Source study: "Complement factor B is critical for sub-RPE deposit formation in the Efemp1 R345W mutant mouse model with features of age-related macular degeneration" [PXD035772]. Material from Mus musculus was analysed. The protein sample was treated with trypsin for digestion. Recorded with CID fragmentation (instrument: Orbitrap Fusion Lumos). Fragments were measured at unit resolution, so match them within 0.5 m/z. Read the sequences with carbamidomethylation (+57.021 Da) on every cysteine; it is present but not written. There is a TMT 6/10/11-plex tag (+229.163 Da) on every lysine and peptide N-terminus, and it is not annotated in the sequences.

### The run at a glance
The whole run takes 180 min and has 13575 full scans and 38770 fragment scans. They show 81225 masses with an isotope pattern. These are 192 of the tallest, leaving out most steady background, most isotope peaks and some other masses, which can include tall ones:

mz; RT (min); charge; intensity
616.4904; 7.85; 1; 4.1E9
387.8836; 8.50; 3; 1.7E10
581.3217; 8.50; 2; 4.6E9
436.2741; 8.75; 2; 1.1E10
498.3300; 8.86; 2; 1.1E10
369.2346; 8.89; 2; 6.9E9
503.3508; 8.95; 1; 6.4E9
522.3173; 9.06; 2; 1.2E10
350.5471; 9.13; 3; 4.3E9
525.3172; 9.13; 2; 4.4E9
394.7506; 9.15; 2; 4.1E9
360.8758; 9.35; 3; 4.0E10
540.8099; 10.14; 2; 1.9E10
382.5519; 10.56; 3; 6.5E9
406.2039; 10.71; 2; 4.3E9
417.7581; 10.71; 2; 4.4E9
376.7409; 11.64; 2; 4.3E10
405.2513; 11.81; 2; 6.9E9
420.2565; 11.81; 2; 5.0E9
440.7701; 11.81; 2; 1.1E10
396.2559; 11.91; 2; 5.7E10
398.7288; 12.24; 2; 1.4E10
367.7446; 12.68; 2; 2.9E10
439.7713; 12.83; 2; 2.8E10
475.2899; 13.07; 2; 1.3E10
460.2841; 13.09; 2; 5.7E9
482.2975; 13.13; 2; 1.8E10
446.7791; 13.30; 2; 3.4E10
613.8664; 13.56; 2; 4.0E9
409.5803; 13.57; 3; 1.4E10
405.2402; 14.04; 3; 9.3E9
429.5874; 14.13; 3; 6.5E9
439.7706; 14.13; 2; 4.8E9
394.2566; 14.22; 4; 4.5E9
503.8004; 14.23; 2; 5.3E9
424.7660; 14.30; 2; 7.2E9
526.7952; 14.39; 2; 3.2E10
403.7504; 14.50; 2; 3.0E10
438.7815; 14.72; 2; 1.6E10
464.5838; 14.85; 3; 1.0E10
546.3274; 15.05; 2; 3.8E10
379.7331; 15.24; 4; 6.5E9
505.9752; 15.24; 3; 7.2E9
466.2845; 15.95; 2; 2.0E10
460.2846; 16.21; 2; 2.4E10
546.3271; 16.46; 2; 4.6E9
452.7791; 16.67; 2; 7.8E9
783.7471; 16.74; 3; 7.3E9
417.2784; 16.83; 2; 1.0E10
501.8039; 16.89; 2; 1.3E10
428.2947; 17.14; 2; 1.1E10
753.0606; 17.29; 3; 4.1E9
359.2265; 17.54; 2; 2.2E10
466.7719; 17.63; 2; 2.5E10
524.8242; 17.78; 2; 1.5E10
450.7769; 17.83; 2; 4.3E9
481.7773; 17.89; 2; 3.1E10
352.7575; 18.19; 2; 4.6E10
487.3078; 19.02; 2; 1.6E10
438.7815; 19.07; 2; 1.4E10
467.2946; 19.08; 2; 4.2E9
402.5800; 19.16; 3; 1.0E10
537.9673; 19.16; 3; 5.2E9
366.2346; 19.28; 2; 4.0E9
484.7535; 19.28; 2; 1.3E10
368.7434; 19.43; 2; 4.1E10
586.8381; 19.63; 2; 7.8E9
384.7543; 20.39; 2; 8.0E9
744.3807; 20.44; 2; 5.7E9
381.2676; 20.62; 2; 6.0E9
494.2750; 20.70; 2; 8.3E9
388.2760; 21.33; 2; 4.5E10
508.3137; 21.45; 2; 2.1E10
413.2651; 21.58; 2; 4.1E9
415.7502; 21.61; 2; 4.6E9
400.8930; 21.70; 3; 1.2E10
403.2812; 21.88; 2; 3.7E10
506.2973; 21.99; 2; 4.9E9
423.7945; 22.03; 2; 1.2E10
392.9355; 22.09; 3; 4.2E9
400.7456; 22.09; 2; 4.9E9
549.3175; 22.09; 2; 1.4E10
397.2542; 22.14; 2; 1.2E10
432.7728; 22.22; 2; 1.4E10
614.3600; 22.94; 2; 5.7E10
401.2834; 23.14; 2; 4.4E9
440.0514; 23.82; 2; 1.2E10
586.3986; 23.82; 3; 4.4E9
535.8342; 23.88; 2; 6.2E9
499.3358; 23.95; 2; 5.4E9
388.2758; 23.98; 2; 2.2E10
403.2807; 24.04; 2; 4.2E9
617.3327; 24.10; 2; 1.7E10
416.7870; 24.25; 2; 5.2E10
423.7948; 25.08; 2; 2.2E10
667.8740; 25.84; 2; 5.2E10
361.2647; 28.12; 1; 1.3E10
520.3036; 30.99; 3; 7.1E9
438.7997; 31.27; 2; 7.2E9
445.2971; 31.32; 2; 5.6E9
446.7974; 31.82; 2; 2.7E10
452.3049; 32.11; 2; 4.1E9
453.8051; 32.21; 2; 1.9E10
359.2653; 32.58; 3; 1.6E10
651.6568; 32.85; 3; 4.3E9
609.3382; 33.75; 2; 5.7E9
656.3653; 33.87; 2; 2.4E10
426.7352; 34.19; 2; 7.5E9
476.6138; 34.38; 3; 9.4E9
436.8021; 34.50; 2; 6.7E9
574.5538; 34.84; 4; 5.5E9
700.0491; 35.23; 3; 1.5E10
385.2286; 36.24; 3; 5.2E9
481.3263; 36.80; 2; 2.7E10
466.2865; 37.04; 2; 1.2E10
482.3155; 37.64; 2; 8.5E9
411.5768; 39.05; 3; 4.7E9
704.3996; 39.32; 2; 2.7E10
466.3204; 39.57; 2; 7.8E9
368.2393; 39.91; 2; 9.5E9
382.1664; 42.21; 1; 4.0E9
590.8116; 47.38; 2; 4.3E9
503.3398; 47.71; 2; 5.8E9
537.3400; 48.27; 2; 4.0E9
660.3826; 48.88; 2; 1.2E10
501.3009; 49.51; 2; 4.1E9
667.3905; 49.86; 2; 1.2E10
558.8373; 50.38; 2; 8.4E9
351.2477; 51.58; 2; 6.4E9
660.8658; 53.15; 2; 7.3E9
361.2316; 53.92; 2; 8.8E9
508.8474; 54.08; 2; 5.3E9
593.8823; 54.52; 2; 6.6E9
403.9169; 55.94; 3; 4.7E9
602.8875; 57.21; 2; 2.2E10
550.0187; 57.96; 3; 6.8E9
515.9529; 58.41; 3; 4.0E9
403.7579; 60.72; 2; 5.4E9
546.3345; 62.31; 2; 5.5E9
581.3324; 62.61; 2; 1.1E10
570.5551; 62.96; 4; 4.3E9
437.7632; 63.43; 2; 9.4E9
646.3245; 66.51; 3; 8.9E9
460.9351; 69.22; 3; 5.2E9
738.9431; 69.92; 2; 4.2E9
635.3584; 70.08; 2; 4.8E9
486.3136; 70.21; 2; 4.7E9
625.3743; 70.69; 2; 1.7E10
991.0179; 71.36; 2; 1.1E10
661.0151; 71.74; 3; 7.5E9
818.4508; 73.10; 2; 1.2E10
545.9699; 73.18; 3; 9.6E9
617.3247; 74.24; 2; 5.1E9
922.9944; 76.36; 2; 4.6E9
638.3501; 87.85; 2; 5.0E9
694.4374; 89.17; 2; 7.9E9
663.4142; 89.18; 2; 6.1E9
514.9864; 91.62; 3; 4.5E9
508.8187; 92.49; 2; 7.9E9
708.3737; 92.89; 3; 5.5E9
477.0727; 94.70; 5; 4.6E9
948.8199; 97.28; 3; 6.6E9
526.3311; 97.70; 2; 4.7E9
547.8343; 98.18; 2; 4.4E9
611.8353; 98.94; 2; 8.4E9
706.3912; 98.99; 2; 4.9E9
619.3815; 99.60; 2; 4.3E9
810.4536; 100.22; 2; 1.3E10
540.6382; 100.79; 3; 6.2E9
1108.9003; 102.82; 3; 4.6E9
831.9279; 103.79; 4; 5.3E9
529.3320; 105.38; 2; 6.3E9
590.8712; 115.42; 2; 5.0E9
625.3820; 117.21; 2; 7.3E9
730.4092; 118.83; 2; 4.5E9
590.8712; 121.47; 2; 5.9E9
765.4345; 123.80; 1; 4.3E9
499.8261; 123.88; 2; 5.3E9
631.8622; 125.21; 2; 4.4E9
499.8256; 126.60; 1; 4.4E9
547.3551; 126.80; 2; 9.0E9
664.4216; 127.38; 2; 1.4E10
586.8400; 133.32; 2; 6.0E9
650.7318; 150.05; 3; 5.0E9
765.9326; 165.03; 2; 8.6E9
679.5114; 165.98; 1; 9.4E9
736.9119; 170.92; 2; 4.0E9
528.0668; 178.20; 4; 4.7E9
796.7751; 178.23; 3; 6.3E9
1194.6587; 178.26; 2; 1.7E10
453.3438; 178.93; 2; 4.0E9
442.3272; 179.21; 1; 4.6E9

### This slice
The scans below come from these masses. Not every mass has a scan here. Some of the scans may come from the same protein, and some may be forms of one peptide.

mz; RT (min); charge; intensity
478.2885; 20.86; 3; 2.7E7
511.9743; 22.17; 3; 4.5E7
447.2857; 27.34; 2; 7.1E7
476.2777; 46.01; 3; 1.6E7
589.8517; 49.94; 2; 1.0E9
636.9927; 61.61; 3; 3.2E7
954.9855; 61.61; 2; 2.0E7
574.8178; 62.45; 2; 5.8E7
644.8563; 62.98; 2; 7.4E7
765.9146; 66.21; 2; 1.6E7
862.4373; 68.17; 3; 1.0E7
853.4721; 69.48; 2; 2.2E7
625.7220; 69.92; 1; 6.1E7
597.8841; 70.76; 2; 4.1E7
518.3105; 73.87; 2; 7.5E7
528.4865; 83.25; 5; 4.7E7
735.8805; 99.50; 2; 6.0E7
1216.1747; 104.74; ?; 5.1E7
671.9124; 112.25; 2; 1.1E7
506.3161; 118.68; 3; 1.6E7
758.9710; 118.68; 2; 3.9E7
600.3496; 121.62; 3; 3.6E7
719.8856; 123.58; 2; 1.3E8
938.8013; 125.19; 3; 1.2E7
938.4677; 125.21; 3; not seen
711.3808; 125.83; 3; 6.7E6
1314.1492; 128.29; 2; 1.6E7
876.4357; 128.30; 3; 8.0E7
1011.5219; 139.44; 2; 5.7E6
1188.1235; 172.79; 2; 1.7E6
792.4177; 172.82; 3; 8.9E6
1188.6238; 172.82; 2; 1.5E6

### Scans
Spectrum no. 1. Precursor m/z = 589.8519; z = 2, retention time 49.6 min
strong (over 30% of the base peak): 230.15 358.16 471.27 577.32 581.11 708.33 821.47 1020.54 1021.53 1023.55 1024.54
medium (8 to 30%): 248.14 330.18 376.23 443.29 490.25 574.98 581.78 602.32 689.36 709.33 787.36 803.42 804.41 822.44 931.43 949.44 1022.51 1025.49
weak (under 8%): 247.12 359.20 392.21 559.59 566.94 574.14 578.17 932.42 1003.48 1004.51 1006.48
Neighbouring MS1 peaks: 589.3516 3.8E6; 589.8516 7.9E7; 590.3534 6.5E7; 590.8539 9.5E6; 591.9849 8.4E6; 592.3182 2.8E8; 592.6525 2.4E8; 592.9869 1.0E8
Likeliest peptide: GAMLSNK (about even); GALMSNK (less likely)
Source protein: Pecanex-like protein 2 (Pcnx2, Q5DU28), if the peptide is right
Annotated peaks (top candidate):
330.18,a2
358.16,b2
376.23,y1
471.27,b3-18
490.25,y2
577.32,y3
578.17,y3 iso1
581.11,precursor-18^2+
581.78,precursor-17^2+
602.32,b4
689.36,b5
803.42,b6
821.47,y5
822.44,y5 iso1

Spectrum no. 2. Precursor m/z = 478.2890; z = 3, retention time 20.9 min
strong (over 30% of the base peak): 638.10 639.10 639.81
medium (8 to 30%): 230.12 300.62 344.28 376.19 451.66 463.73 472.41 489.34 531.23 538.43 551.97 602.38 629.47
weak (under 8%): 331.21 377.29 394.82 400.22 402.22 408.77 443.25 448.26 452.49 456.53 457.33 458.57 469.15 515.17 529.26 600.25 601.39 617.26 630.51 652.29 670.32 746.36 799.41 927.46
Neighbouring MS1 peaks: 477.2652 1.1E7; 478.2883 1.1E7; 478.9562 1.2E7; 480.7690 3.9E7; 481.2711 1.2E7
Likeliest peptide: TAEREQIK (almost certain)
Source protein: Keratin, type II cytoskeletal 4 (Krt4, P07744) (or a close relative)
Annotated peaks:
331.21,b1
344.28,b4^2+
376.19,y1
377.29,y1 iso1
402.22,b2
408.77,b5^2+
451.66,y5^2+
463.73,b6-18^2+
489.34,y2
529.26,b7^2+
531.23,b3
551.97,y7^2+
617.26,y3
670.32,b4-17
746.36,y4

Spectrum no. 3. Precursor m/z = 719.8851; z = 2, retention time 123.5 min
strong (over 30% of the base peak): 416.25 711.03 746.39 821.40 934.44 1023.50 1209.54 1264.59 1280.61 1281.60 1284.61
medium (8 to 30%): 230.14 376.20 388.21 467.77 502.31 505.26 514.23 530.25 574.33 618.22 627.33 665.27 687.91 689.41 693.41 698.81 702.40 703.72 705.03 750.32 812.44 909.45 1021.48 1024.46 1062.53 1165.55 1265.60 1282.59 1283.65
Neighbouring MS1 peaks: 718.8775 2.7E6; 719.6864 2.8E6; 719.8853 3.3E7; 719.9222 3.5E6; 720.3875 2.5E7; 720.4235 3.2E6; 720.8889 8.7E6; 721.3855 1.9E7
Likeliest peptide: WNYGALSSGVR (almost certain)
Source protein: Ig gamma-3 chain C region (P03987)
Annotated peaks:
388.21,a1
416.25,b1
502.31,a2
505.26,y5
530.25,b2
618.22,y6
665.27,a3
689.41,y7
693.41,b3
711.03,precursor-18^2+
746.39,y8
750.32,b4
821.40,b5
909.45,y9
934.44,b6
1021.48,b7
1023.50,y10
1024.46,y10 iso1
1165.55,b9
1264.59,b10
1265.60,b10 iso1

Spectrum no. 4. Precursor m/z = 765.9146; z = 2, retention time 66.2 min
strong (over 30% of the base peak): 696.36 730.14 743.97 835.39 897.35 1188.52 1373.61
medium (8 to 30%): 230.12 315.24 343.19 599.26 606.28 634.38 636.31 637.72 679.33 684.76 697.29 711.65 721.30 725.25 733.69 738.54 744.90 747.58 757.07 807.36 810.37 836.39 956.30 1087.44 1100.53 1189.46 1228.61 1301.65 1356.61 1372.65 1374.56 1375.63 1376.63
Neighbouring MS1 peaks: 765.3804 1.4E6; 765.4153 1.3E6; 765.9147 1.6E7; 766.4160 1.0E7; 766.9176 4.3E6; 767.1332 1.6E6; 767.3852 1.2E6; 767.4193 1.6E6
Likeliest peptide: ITW(kyn)SNPPAQGAR (highly likely)
Source protein: Aspartate aminotransferase, cytoplasmic (Got1, P05201)
Annotated peaks:
315.24,a1
343.19,b1
599.26,y6
606.28,a3
634.38,b3
679.33,y7-17
696.36,y7
697.29,y7 iso1
721.30,b4
757.07,precursor-18^2+
807.36,a5
810.37,y8
835.39,b5
836.39,b5 iso1
897.35,y9
1087.44,y10
1100.53,b8
1188.52,y11
1189.46,y11 iso1
1228.61,b9
1356.61,b11

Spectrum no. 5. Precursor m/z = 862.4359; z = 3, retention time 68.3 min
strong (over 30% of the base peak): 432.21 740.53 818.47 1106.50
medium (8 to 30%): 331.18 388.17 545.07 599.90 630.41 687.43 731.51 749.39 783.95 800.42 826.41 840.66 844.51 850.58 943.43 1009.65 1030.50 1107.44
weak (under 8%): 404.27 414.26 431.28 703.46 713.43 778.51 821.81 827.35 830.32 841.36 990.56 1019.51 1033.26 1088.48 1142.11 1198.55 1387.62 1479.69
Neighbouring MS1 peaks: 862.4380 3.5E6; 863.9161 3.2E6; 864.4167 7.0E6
Likeliest peptide: AAPTTSSSSSPPSPASPTSLNQGAR (highly likely)
Source protein: Sickle tail protein (Skt, A2AQ25)
Annotated peaks:
414.26,y4-17
431.28,y4
599.90,y12^2+
731.51,y15-18^2+
740.53,y15^2+
778.51,b15^2+
783.95,y16^2+
818.47,y17-18^2+
821.81,b16^2+
943.43,y9
1019.51,b9
1030.50,y10
1088.48,b10-18
1106.50,b10
1142.11,b22^2+
1198.55,y12
1387.62,b13
1479.69,y15

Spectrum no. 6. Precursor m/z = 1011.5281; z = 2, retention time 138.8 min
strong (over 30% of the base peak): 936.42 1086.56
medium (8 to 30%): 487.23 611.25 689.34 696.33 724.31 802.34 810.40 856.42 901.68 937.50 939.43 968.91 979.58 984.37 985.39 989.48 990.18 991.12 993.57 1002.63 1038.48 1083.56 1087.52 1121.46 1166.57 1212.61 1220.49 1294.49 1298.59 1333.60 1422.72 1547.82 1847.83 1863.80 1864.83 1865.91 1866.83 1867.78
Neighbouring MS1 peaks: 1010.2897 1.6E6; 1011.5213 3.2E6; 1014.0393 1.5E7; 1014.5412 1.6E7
Likeliest peptide: EQLQQQVEEW(diox)SK (highly likely)
Source protein: Transport and Golgi organization protein 1 homolog (Mia3, Q8BI84)
Annotated peaks:
487.23,b2
810.40,y4
856.42,b5
939.43,y5
984.37,b6
985.39,b6 iso1
1002.63,precursor-18^2+
1038.48,y6
1083.56,b7
1166.57,y7
1212.61,b8
1294.49,y8
1422.72,y9

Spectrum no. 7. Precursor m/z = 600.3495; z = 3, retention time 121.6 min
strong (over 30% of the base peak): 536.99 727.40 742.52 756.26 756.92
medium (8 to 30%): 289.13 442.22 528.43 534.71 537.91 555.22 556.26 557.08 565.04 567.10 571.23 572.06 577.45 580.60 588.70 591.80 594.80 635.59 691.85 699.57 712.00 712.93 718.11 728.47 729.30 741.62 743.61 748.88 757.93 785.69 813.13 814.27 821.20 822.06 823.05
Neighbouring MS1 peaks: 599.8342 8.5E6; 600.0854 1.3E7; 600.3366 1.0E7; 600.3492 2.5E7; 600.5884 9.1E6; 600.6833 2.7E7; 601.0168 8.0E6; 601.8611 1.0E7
Likeliest peptide: LVLGDNSLAIRENR (almost certain)
Source protein: Aspartate aminotransferase, cytoplasmic (Got1, P05201)
Annotated peaks:
289.13,y2
442.22,b2
536.99,y9^2+
555.22,b3
557.08,b9^2+
727.40,b5
756.26,b12^2+
813.13,b13^2+

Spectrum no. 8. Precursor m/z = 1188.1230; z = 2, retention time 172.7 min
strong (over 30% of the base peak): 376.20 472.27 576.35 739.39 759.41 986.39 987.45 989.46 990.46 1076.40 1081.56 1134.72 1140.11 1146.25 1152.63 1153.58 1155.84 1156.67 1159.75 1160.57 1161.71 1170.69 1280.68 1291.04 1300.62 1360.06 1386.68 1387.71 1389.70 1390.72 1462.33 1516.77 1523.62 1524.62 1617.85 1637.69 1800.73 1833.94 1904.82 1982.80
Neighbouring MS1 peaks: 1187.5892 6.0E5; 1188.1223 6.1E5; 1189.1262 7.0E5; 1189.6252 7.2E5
Likeliest peptide: LEASETESFGNEIYTVK (almost certain)
Source protein: mRNA cap guanine-N(7) methyltransferase (Rnmt, Q9D0L8)
Annotated peaks:
376.20,y1
472.27,b2
576.35,y3
739.39,y4
759.41,b5
989.46,b7
1076.40,b8
1152.63,y8
1153.58,y8 iso1
1280.68,b10
1386.68,y10
1523.62,b12
1524.62,b12 iso1

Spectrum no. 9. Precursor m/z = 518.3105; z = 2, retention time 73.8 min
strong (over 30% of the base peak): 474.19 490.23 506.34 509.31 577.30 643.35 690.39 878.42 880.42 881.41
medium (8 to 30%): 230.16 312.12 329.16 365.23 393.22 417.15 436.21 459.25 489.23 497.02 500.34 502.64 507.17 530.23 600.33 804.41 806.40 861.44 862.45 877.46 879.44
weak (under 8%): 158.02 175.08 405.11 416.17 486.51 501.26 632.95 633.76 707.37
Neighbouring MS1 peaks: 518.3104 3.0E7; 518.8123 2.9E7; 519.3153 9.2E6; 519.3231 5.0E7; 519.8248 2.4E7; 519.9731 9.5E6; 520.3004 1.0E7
Likeliest peptide: YLALNGR (almost certain)
Source protein: Myotilin (Myot, Q9JIF9)
Annotated peaks:
158.02,y1-17
175.08,y1
230.16,y4^2+
329.16,y3-17
365.23,a1
393.22,b1
459.25,y4
489.23,b2-17
506.34,b2
507.17,b2 iso1
509.31,precursor-18^2+
530.23,y5
577.30,b3
643.35,y6
690.39,b4
804.41,b5
861.44,b6
862.45,b6 iso1

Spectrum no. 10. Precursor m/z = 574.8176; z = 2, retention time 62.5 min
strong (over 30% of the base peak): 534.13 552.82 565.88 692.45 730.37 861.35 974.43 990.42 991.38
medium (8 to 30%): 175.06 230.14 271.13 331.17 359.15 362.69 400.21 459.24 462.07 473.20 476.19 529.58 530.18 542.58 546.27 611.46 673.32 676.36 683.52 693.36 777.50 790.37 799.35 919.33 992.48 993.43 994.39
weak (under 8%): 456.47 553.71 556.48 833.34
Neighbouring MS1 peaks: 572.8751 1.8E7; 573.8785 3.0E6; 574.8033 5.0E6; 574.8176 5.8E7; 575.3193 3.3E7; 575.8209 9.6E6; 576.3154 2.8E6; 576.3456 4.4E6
Likeliest peptide: ENTVGMLR (almost certain)
Source protein: Eukaryotic translation initiation factor 4 gamma 3 (Eif4g3, Q80XI3)
Annotated peaks:
175.06,y1
271.13,y2-17
331.17,a1
359.15,b1
459.24,y4-17
473.20,b2
476.19,y4
546.27,a3
565.88,precursor-18^2+
673.32,b4
676.36,y6
730.37,b5
790.37,y7
833.34,a6
861.35,b6
974.43,b7

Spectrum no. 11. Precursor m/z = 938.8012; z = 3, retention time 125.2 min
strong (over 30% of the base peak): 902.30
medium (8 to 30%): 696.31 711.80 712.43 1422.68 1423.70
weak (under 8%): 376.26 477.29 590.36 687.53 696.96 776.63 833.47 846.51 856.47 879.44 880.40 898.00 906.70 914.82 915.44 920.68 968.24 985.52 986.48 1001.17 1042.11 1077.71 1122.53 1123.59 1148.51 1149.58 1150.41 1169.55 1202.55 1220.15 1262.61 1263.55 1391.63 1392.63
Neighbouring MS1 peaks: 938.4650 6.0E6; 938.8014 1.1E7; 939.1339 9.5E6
Likeliest peptide: TIQGNIEYNCPATNECEITK isolated at M+1 (almost certain)
Source protein: Steroid hormone receptor ERR2 (Esrrb, Q61539)
Annotated peaks:
376.26,y1
477.29,y2
590.36,y3
696.31,y10^2+
711.80,b10^2+
776.63,y11^2+
833.47,y12^2+
846.51,b13^2+
856.47,b6
879.44,y5
880.40,y5 iso1
914.82,y13^2+
985.52,b7
986.48,b7 iso1
1122.53,y7
1123.59,y7 iso1
1148.51,b8
1149.58,b8 iso1
1262.61,b9
1263.55,b9 iso1
1391.63,y10
1392.63,y10 iso1
1422.68,b10
1423.70,b10 iso1

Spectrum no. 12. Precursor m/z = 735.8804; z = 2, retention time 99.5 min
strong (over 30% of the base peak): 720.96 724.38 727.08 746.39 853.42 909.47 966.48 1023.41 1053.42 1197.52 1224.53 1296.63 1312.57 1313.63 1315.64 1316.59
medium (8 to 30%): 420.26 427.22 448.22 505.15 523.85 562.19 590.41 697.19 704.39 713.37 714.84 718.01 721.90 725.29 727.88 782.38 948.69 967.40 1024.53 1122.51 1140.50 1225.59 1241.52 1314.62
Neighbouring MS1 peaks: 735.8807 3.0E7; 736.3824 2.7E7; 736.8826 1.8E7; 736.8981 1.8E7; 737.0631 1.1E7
Relative to scan 3, the neutral mass is about 31.99 Da heavier. Shared peaks include scan 3's y5, y8, y9 and y10. Moved by the same mass: that scan's b1 to 448.22, b2 to 562.19, b3 to 725.29, b4 to 782.38, b5 to 853.42.
Likeliest peptide: W(diox)NYGALSSGVR (highly likely)
Source protein: Ig gamma-3 chain C region (P03987)
Annotated peaks:
420.26,a1
448.22,b1
505.15,y5
562.19,b2
697.19,a3
725.29,b3
727.08,precursor-18^2+
746.39,y8
782.38,b4
853.42,b5
909.47,y9
966.48,b6
967.40,b6 iso1
1023.41,y10
1024.53,y10 iso1
1053.42,b7
1122.51,b8-18
1140.50,b8
1197.52,b9
1296.63,b10

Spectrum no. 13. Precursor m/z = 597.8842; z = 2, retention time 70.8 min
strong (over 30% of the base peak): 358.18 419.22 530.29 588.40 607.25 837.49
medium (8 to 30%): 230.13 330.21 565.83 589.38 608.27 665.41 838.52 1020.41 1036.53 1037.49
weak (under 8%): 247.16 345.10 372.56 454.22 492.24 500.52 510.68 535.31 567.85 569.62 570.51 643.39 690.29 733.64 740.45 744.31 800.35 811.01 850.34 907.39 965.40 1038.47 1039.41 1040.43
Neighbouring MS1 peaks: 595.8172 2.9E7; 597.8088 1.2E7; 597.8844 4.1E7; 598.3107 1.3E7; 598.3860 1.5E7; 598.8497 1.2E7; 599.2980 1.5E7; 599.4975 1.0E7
Likeliest peptide: QPPLPGK (highly likely)
Source protein: Complement decay-accelerating factor, GPI-anchored (Cd55, Q61475)
Annotated peaks:
330.21,a1
358.18,b1
419.22,y6^2+
530.29,y3
535.31,b3-17
588.40,precursor-18^2+
643.39,y4
665.41,b4
740.45,y5
837.49,y6
838.52,y6 iso1

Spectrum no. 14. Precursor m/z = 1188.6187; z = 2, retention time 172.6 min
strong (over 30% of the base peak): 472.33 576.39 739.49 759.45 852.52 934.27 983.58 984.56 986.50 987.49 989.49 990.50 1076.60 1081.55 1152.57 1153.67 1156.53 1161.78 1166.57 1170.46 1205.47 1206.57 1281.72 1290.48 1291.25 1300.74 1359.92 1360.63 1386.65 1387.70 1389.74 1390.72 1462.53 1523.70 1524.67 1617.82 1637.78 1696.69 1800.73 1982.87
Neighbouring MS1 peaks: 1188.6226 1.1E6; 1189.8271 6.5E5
Against scan 8, this peptide measures about 0.99 Da heavier. Recurring here: that scan's b2, b5, b7, b8, y3 and y4.
Likeliest peptide: LEASETESFGN(deam)EIYTVK (about even)
Source protein: mRNA cap guanine-N(7) methyltransferase (Rnmt, Q9D0L8), if the peptide is right
Annotated peaks:
472.33,b2
576.39,y3
739.49,y4
759.45,b5
852.52,y5
989.49,b7
990.50,b7 iso1
1076.60,b8
1153.67,y8
1300.74,y9
1387.70,y10
1524.67,b12
1617.82,y12
1637.78,b13
1800.73,b14

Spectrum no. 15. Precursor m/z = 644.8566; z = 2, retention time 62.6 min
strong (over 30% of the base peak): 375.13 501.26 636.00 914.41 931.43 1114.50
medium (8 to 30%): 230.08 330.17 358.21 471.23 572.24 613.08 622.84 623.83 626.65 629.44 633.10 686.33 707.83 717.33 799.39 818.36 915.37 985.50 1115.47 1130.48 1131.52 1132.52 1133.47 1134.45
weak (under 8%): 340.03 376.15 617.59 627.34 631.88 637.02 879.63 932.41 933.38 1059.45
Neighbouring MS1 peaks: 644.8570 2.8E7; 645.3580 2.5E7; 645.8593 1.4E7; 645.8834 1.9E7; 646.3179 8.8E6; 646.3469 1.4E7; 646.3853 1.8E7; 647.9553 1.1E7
Likeliest peptide: QLTGGLDAER (almost certain)
Source protein: Eukaryotic translation initiation factor 4 gamma 3 (Eif4g3, Q80XI3)
Annotated peaks:
330.17,a1
358.21,b1
375.13,y3
376.15,y3 iso1
471.23,b2
572.24,b3
629.44,b4
636.00,precursor-18^2+
686.33,b5
717.33,y7
799.39,b6
818.36,y8
914.41,b7
915.37,b7 iso1
931.43,y9
932.41,y9 iso1
985.50,b8
1114.50,b9
1115.47,b9 iso1

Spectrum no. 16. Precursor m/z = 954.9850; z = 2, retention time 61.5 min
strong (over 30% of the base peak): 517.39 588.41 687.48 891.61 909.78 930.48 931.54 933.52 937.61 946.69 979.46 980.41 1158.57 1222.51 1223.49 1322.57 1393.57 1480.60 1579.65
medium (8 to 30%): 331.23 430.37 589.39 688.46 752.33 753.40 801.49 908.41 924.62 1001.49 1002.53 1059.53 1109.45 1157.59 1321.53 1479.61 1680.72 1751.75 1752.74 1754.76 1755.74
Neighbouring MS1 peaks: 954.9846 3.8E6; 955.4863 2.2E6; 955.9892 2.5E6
Likeliest peptide: TVSAVNEAGVTTCNTR (almost certain)
Source protein: Myotilin (Myot, Q9JIF9)
Annotated peaks:
331.23,b1
430.37,b2
517.39,b3
588.41,b4
589.39,b4 iso1
687.48,b5
752.33,y6
801.49,b6
908.41,y8
930.48,b7
979.46,y9
1001.49,b8
1157.59,b10
1222.51,y11
1321.53,y12
1479.61,y14

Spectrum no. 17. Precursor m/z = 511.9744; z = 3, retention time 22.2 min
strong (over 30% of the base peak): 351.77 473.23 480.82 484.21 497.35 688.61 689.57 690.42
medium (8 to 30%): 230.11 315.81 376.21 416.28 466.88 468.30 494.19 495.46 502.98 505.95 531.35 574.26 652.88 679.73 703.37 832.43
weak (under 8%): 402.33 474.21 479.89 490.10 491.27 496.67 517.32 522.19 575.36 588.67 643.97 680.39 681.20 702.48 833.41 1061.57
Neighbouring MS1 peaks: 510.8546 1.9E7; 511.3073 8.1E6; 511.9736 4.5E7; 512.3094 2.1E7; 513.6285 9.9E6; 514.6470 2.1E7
Likeliest peptide: KDEETPK (almost certain)
Source protein: Remodeling and spacing factor 1 (Rsf1, E9PWW9)
Annotated peaks:
351.77,b2^2+
376.21,y1
416.28,b3^2+
473.23,y2
480.82,b4^2+
505.95,precursor-18^3+
522.19,b5-18^2+
531.35,b5^2+
574.26,y3
575.36,y3 iso1
702.48,b2
703.37,y4
832.43,y5
833.41,y5 iso1
1061.57,b5

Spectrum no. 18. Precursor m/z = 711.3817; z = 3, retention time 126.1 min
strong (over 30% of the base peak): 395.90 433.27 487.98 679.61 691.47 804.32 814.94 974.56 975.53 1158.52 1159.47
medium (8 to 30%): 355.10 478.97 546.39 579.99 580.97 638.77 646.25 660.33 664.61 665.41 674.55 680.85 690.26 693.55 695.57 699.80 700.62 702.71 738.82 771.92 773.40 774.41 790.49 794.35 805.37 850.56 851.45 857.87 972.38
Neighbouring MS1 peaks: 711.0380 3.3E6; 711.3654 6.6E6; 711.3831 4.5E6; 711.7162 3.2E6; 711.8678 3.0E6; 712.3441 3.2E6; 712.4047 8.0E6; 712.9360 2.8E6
Likeliest peptide: TEAEGSPAGEPSPFLGK (almost certain)
Source protein: Zinc finger protein castor homolog 1 (Casz1, Q9CWL2)
Annotated peaks:
395.90,y5^2+
433.27,y2
487.98,y7^2+
546.39,y3
579.99,b10^2+
660.33,b4
693.55,y4
773.40,y5-17
790.49,y5
794.35,b14^2+
804.32,b6
805.37,b6 iso1
850.56,b15^2+
972.38,b8
974.56,y7
975.53,y7 iso1
1158.52,b10
1159.47,b10 iso1

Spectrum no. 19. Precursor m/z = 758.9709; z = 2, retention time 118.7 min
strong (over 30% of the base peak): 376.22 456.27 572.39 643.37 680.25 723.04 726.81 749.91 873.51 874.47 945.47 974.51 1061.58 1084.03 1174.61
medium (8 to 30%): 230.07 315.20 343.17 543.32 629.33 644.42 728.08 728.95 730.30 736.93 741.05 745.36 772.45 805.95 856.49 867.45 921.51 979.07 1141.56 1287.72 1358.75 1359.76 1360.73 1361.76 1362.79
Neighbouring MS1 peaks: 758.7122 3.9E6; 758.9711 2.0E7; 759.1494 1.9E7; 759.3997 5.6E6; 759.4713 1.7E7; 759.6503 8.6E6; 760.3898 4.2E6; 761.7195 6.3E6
Likeliest peptide: ILSTTEAPVK (almost certain)
Source protein: FMR1 autosomal homolog 2 (Fxr2, A0A991EKZ2)
Annotated peaks:
315.20,a1
343.17,b1
376.22,y1
456.27,b2
543.32,b3
572.39,y3
643.37,y4
745.36,b5
749.91,precursor-18^2+
772.45,y5
856.49,b6-18 or y6-17
873.51,y6
874.47,b6
945.47,b7
974.51,y7
1061.58,y8
1141.56,b9
1174.61,y9

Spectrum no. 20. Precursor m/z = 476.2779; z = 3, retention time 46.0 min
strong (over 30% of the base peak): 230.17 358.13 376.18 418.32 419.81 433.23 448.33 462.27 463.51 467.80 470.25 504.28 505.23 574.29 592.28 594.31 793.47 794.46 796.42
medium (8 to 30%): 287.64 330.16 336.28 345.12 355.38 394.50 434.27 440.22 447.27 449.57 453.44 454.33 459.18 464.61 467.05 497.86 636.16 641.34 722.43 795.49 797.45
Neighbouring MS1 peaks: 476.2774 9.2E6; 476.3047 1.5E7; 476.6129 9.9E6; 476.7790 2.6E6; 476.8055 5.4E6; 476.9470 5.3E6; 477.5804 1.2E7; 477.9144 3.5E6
Likeliest peptide: FQSPPHAGK (almost certain)
Source protein: Sickle tail protein (Skt, A2AQ25)
Annotated peaks:
336.28,b4-18^2+
345.12,b4^2+
376.18,y1
418.32,y6^2+
433.23,y2
434.27,y2 iso1
470.25,precursor-18^3+
497.86,b7^2+
504.28,y3
574.29,b3-18
592.28,b3
641.34,y4

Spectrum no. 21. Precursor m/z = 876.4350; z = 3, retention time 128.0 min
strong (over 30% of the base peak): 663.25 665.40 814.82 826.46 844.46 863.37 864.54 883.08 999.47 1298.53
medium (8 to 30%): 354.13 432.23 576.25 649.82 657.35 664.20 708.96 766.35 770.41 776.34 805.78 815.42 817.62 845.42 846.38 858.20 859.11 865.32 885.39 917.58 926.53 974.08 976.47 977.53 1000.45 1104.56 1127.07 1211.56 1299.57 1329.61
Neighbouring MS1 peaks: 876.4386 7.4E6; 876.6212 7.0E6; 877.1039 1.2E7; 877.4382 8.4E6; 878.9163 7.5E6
Likeliest peptide: MAPQLDNPDSPQQISISNSEAR (almost certain)
Source protein: Laminin subunit alpha-2 (Lama2, Q60675)
Annotated peaks:
432.23,b2
576.25,y5
649.82,b10^2+
657.35,b4
663.25,y6
664.20,y6 iso1
665.40,y12^2+
708.96,y13^2+
766.35,y14^2+
770.41,b5
776.34,y7
814.82,y15^2+
817.62,b13-18^2+
826.46,b13^2+
846.38,y8-17
863.37,y8
864.54,y8 iso1
883.08,b14^2+
885.39,b6
917.58,b15-18^2+
926.53,b15^2+
974.08,b16-18^2+
976.47,y9
977.53,y9 iso1
999.47,b7
1000.45,b7 iso1
1104.56,y10
1127.07,b19^2+
1211.56,b9
1298.53,b10
1299.57,b10 iso1
1329.61,y12

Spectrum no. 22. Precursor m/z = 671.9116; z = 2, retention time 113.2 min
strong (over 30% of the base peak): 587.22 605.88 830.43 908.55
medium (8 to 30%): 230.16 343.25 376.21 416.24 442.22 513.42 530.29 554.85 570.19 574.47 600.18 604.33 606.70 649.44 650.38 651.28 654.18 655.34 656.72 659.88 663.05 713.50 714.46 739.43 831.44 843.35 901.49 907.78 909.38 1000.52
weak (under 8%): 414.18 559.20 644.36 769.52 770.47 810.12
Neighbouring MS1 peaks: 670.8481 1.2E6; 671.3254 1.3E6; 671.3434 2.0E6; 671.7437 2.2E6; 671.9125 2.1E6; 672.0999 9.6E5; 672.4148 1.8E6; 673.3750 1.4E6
Likeliest peptide: LVAPEPMK (highly likely)
Source protein: N-terminal EF-hand calcium-binding protein 2 (Necab2, Q91ZP9)
Annotated peaks:
343.25,b1
376.21,y1
414.18,a2
442.22,b2
513.42,b3
587.22,y3-17
604.33,y3
663.05,precursor-18^2+
739.43,b5
830.43,y5
831.44,y5 iso1
901.49,y6
1000.52,y7

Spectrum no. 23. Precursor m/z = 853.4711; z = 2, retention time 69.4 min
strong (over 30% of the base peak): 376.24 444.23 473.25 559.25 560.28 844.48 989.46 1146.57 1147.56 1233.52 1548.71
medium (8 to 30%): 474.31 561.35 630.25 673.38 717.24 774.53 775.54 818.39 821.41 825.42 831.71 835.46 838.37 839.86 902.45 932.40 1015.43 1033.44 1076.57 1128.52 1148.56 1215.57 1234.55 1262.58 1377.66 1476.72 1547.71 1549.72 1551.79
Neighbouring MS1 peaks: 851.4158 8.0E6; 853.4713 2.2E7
Likeliest peptide: VDDASSQTISPK (almost certain)
Source protein: Laminin subunit alpha-2 (Lama2, Q60675)
Annotated peaks:
376.24,y1
444.23,b2
473.25,y2
474.31,y2 iso1
559.25,b3
630.25,b4
673.38,y4
717.24,b5
774.53,y5
775.54,y5 iso1
844.48,precursor-18^2+
902.45,y6
932.40,b7
989.46,y7
1015.43,b8-18
1033.44,b8
1076.57,y8
1128.52,b9-18
1146.57,b9
1147.56,y9
1148.56,y9 iso1
1215.57,b10-18
1233.52,b10
1234.55,b10 iso1
1262.58,y10
1377.66,y11

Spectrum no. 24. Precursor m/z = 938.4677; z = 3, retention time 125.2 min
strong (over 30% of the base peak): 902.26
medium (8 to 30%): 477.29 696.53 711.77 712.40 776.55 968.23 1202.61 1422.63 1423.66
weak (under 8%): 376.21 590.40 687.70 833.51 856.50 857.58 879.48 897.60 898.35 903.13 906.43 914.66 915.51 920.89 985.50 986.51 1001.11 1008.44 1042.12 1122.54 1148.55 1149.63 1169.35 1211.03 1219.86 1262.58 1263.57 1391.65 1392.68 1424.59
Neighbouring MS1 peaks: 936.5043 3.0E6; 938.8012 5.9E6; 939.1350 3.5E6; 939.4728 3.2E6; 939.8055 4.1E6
Likeliest peptide: TIQGNIEYNCPATNECEITK (almost certain)
Source protein: Steroid hormone receptor ERR2 (Esrrb, Q61539)
Annotated peaks:
376.21,y1
477.29,y2
590.40,y3
696.53,y10^2+
711.77,b10^2+
776.55,y11^2+
833.51,y12^2+
856.50,b6
857.58,b6 iso1
879.48,y5
968.23,b15^2+
985.50,b7
986.51,b7 iso1
1008.44,y6
1122.54,y7
1148.55,b8
1149.63,b8 iso1
1262.58,b9
1263.57,b9 iso1
1391.65,y10
1392.68,y10 iso1
1422.63,b10
1423.66,b10 iso1

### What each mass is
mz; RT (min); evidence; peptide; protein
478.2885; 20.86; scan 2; TAEREQIK; Krt4 (or a close relative)
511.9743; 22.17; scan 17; KDEETPK; Rsf1
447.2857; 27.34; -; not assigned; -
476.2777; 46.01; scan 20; FQSPPHAGK; Skt
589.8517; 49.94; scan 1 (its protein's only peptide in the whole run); GAMLSNK (uncertain); Pcnx2, if the peptide is right (rests on one peptide)
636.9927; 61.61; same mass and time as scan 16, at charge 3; TVSAVNEAGVTTCNTR; Myot
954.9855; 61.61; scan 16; TVSAVNEAGVTTCNTR; Myot
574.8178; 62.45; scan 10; ENTVGMLR; Eif4g3
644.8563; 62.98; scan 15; QLTGGLDAER; Eif4g3
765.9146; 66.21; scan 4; ITW(kyn)SNPPAQGAR; Got1
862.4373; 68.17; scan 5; AAPTTSSSSSPPSPASPTSLNQGAR; Skt
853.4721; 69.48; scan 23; VDDASSQTISPK; Lama2
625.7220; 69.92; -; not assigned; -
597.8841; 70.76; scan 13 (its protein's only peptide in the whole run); QPPLPGK; Cd55 (rests on one peptide)
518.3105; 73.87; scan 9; YLALNGR; Myot
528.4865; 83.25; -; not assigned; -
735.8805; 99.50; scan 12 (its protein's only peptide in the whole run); W(diox)NYGALSSGVR; Ig gamma-3 chain C region (P03987) (rests on one peptide)
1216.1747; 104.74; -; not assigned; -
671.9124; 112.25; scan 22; LVAPEPMK; Necab2
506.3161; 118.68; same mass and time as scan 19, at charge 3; ILSTTEAPVK; Fxr2
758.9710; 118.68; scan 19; ILSTTEAPVK; Fxr2
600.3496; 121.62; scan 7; LVLGDNSLAIRENR; Got1
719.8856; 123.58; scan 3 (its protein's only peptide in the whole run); WNYGALSSGVR; Ig gamma-3 chain C region (P03987) (rests on one peptide)
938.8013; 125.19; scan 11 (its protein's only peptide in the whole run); TIQGNIEYNCPATNECEITK isolated at M+1; Esrrb (rests on one peptide)
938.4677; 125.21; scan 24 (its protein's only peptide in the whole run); TIQGNIEYNCPATNECEITK; Esrrb (rests on one peptide)
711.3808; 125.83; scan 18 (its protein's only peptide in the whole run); TEAEGSPAGEPSPFLGK; Casz1 (rests on one peptide)
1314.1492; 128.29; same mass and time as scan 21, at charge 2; MAPQLDNPDSPQQISISNSEAR; Lama2
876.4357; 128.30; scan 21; MAPQLDNPDSPQQISISNSEAR; Lama2
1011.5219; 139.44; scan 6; EQLQQQVEEW(diox)SK; Mia3
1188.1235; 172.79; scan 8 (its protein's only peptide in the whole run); LEASETESFGNEIYTVK; Rnmt (rests on one peptide)
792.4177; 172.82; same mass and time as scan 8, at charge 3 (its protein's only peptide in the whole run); LEASETESFGNEIYTVK; Rnmt (rests on one peptide)
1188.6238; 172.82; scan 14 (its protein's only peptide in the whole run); LEASETESFGN(deam)EIYTVK (uncertain); Rnmt, if the peptide is right (rests on one peptide)

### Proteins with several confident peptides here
- Scans 4 and 7: 2 peptides of Aspartate aminotransferase, cytoplasmic (Got1, P05201). These scans cover residues 87-100 and 294-305 of its 413 residues.
- Scans 5 and 20: 2 peptides of Sickle tail protein (Skt, A2AQ25). These scans cover residues 1866-1874 and 1890-1914 of its 1946 residues.
- Scans 9 and 16: 2 peptides of Myotilin (Myot, Q9JIF9). These scans cover residues 420-435 and 461-467 of its 496 residues.
- Scans 10 and 15: 2 peptides of Eukaryotic translation initiation factor 4 gamma 3 (Eif4g3, Q80XI3). These scans cover residues 367-374 and 1173-1182 of its 1579 residues.
- Scans 21 and 23: 2 peptides of Laminin subunit alpha-2 (Lama2, Q60675). These scans cover residues 550-571 and 2859-2870 of its 3118 residues.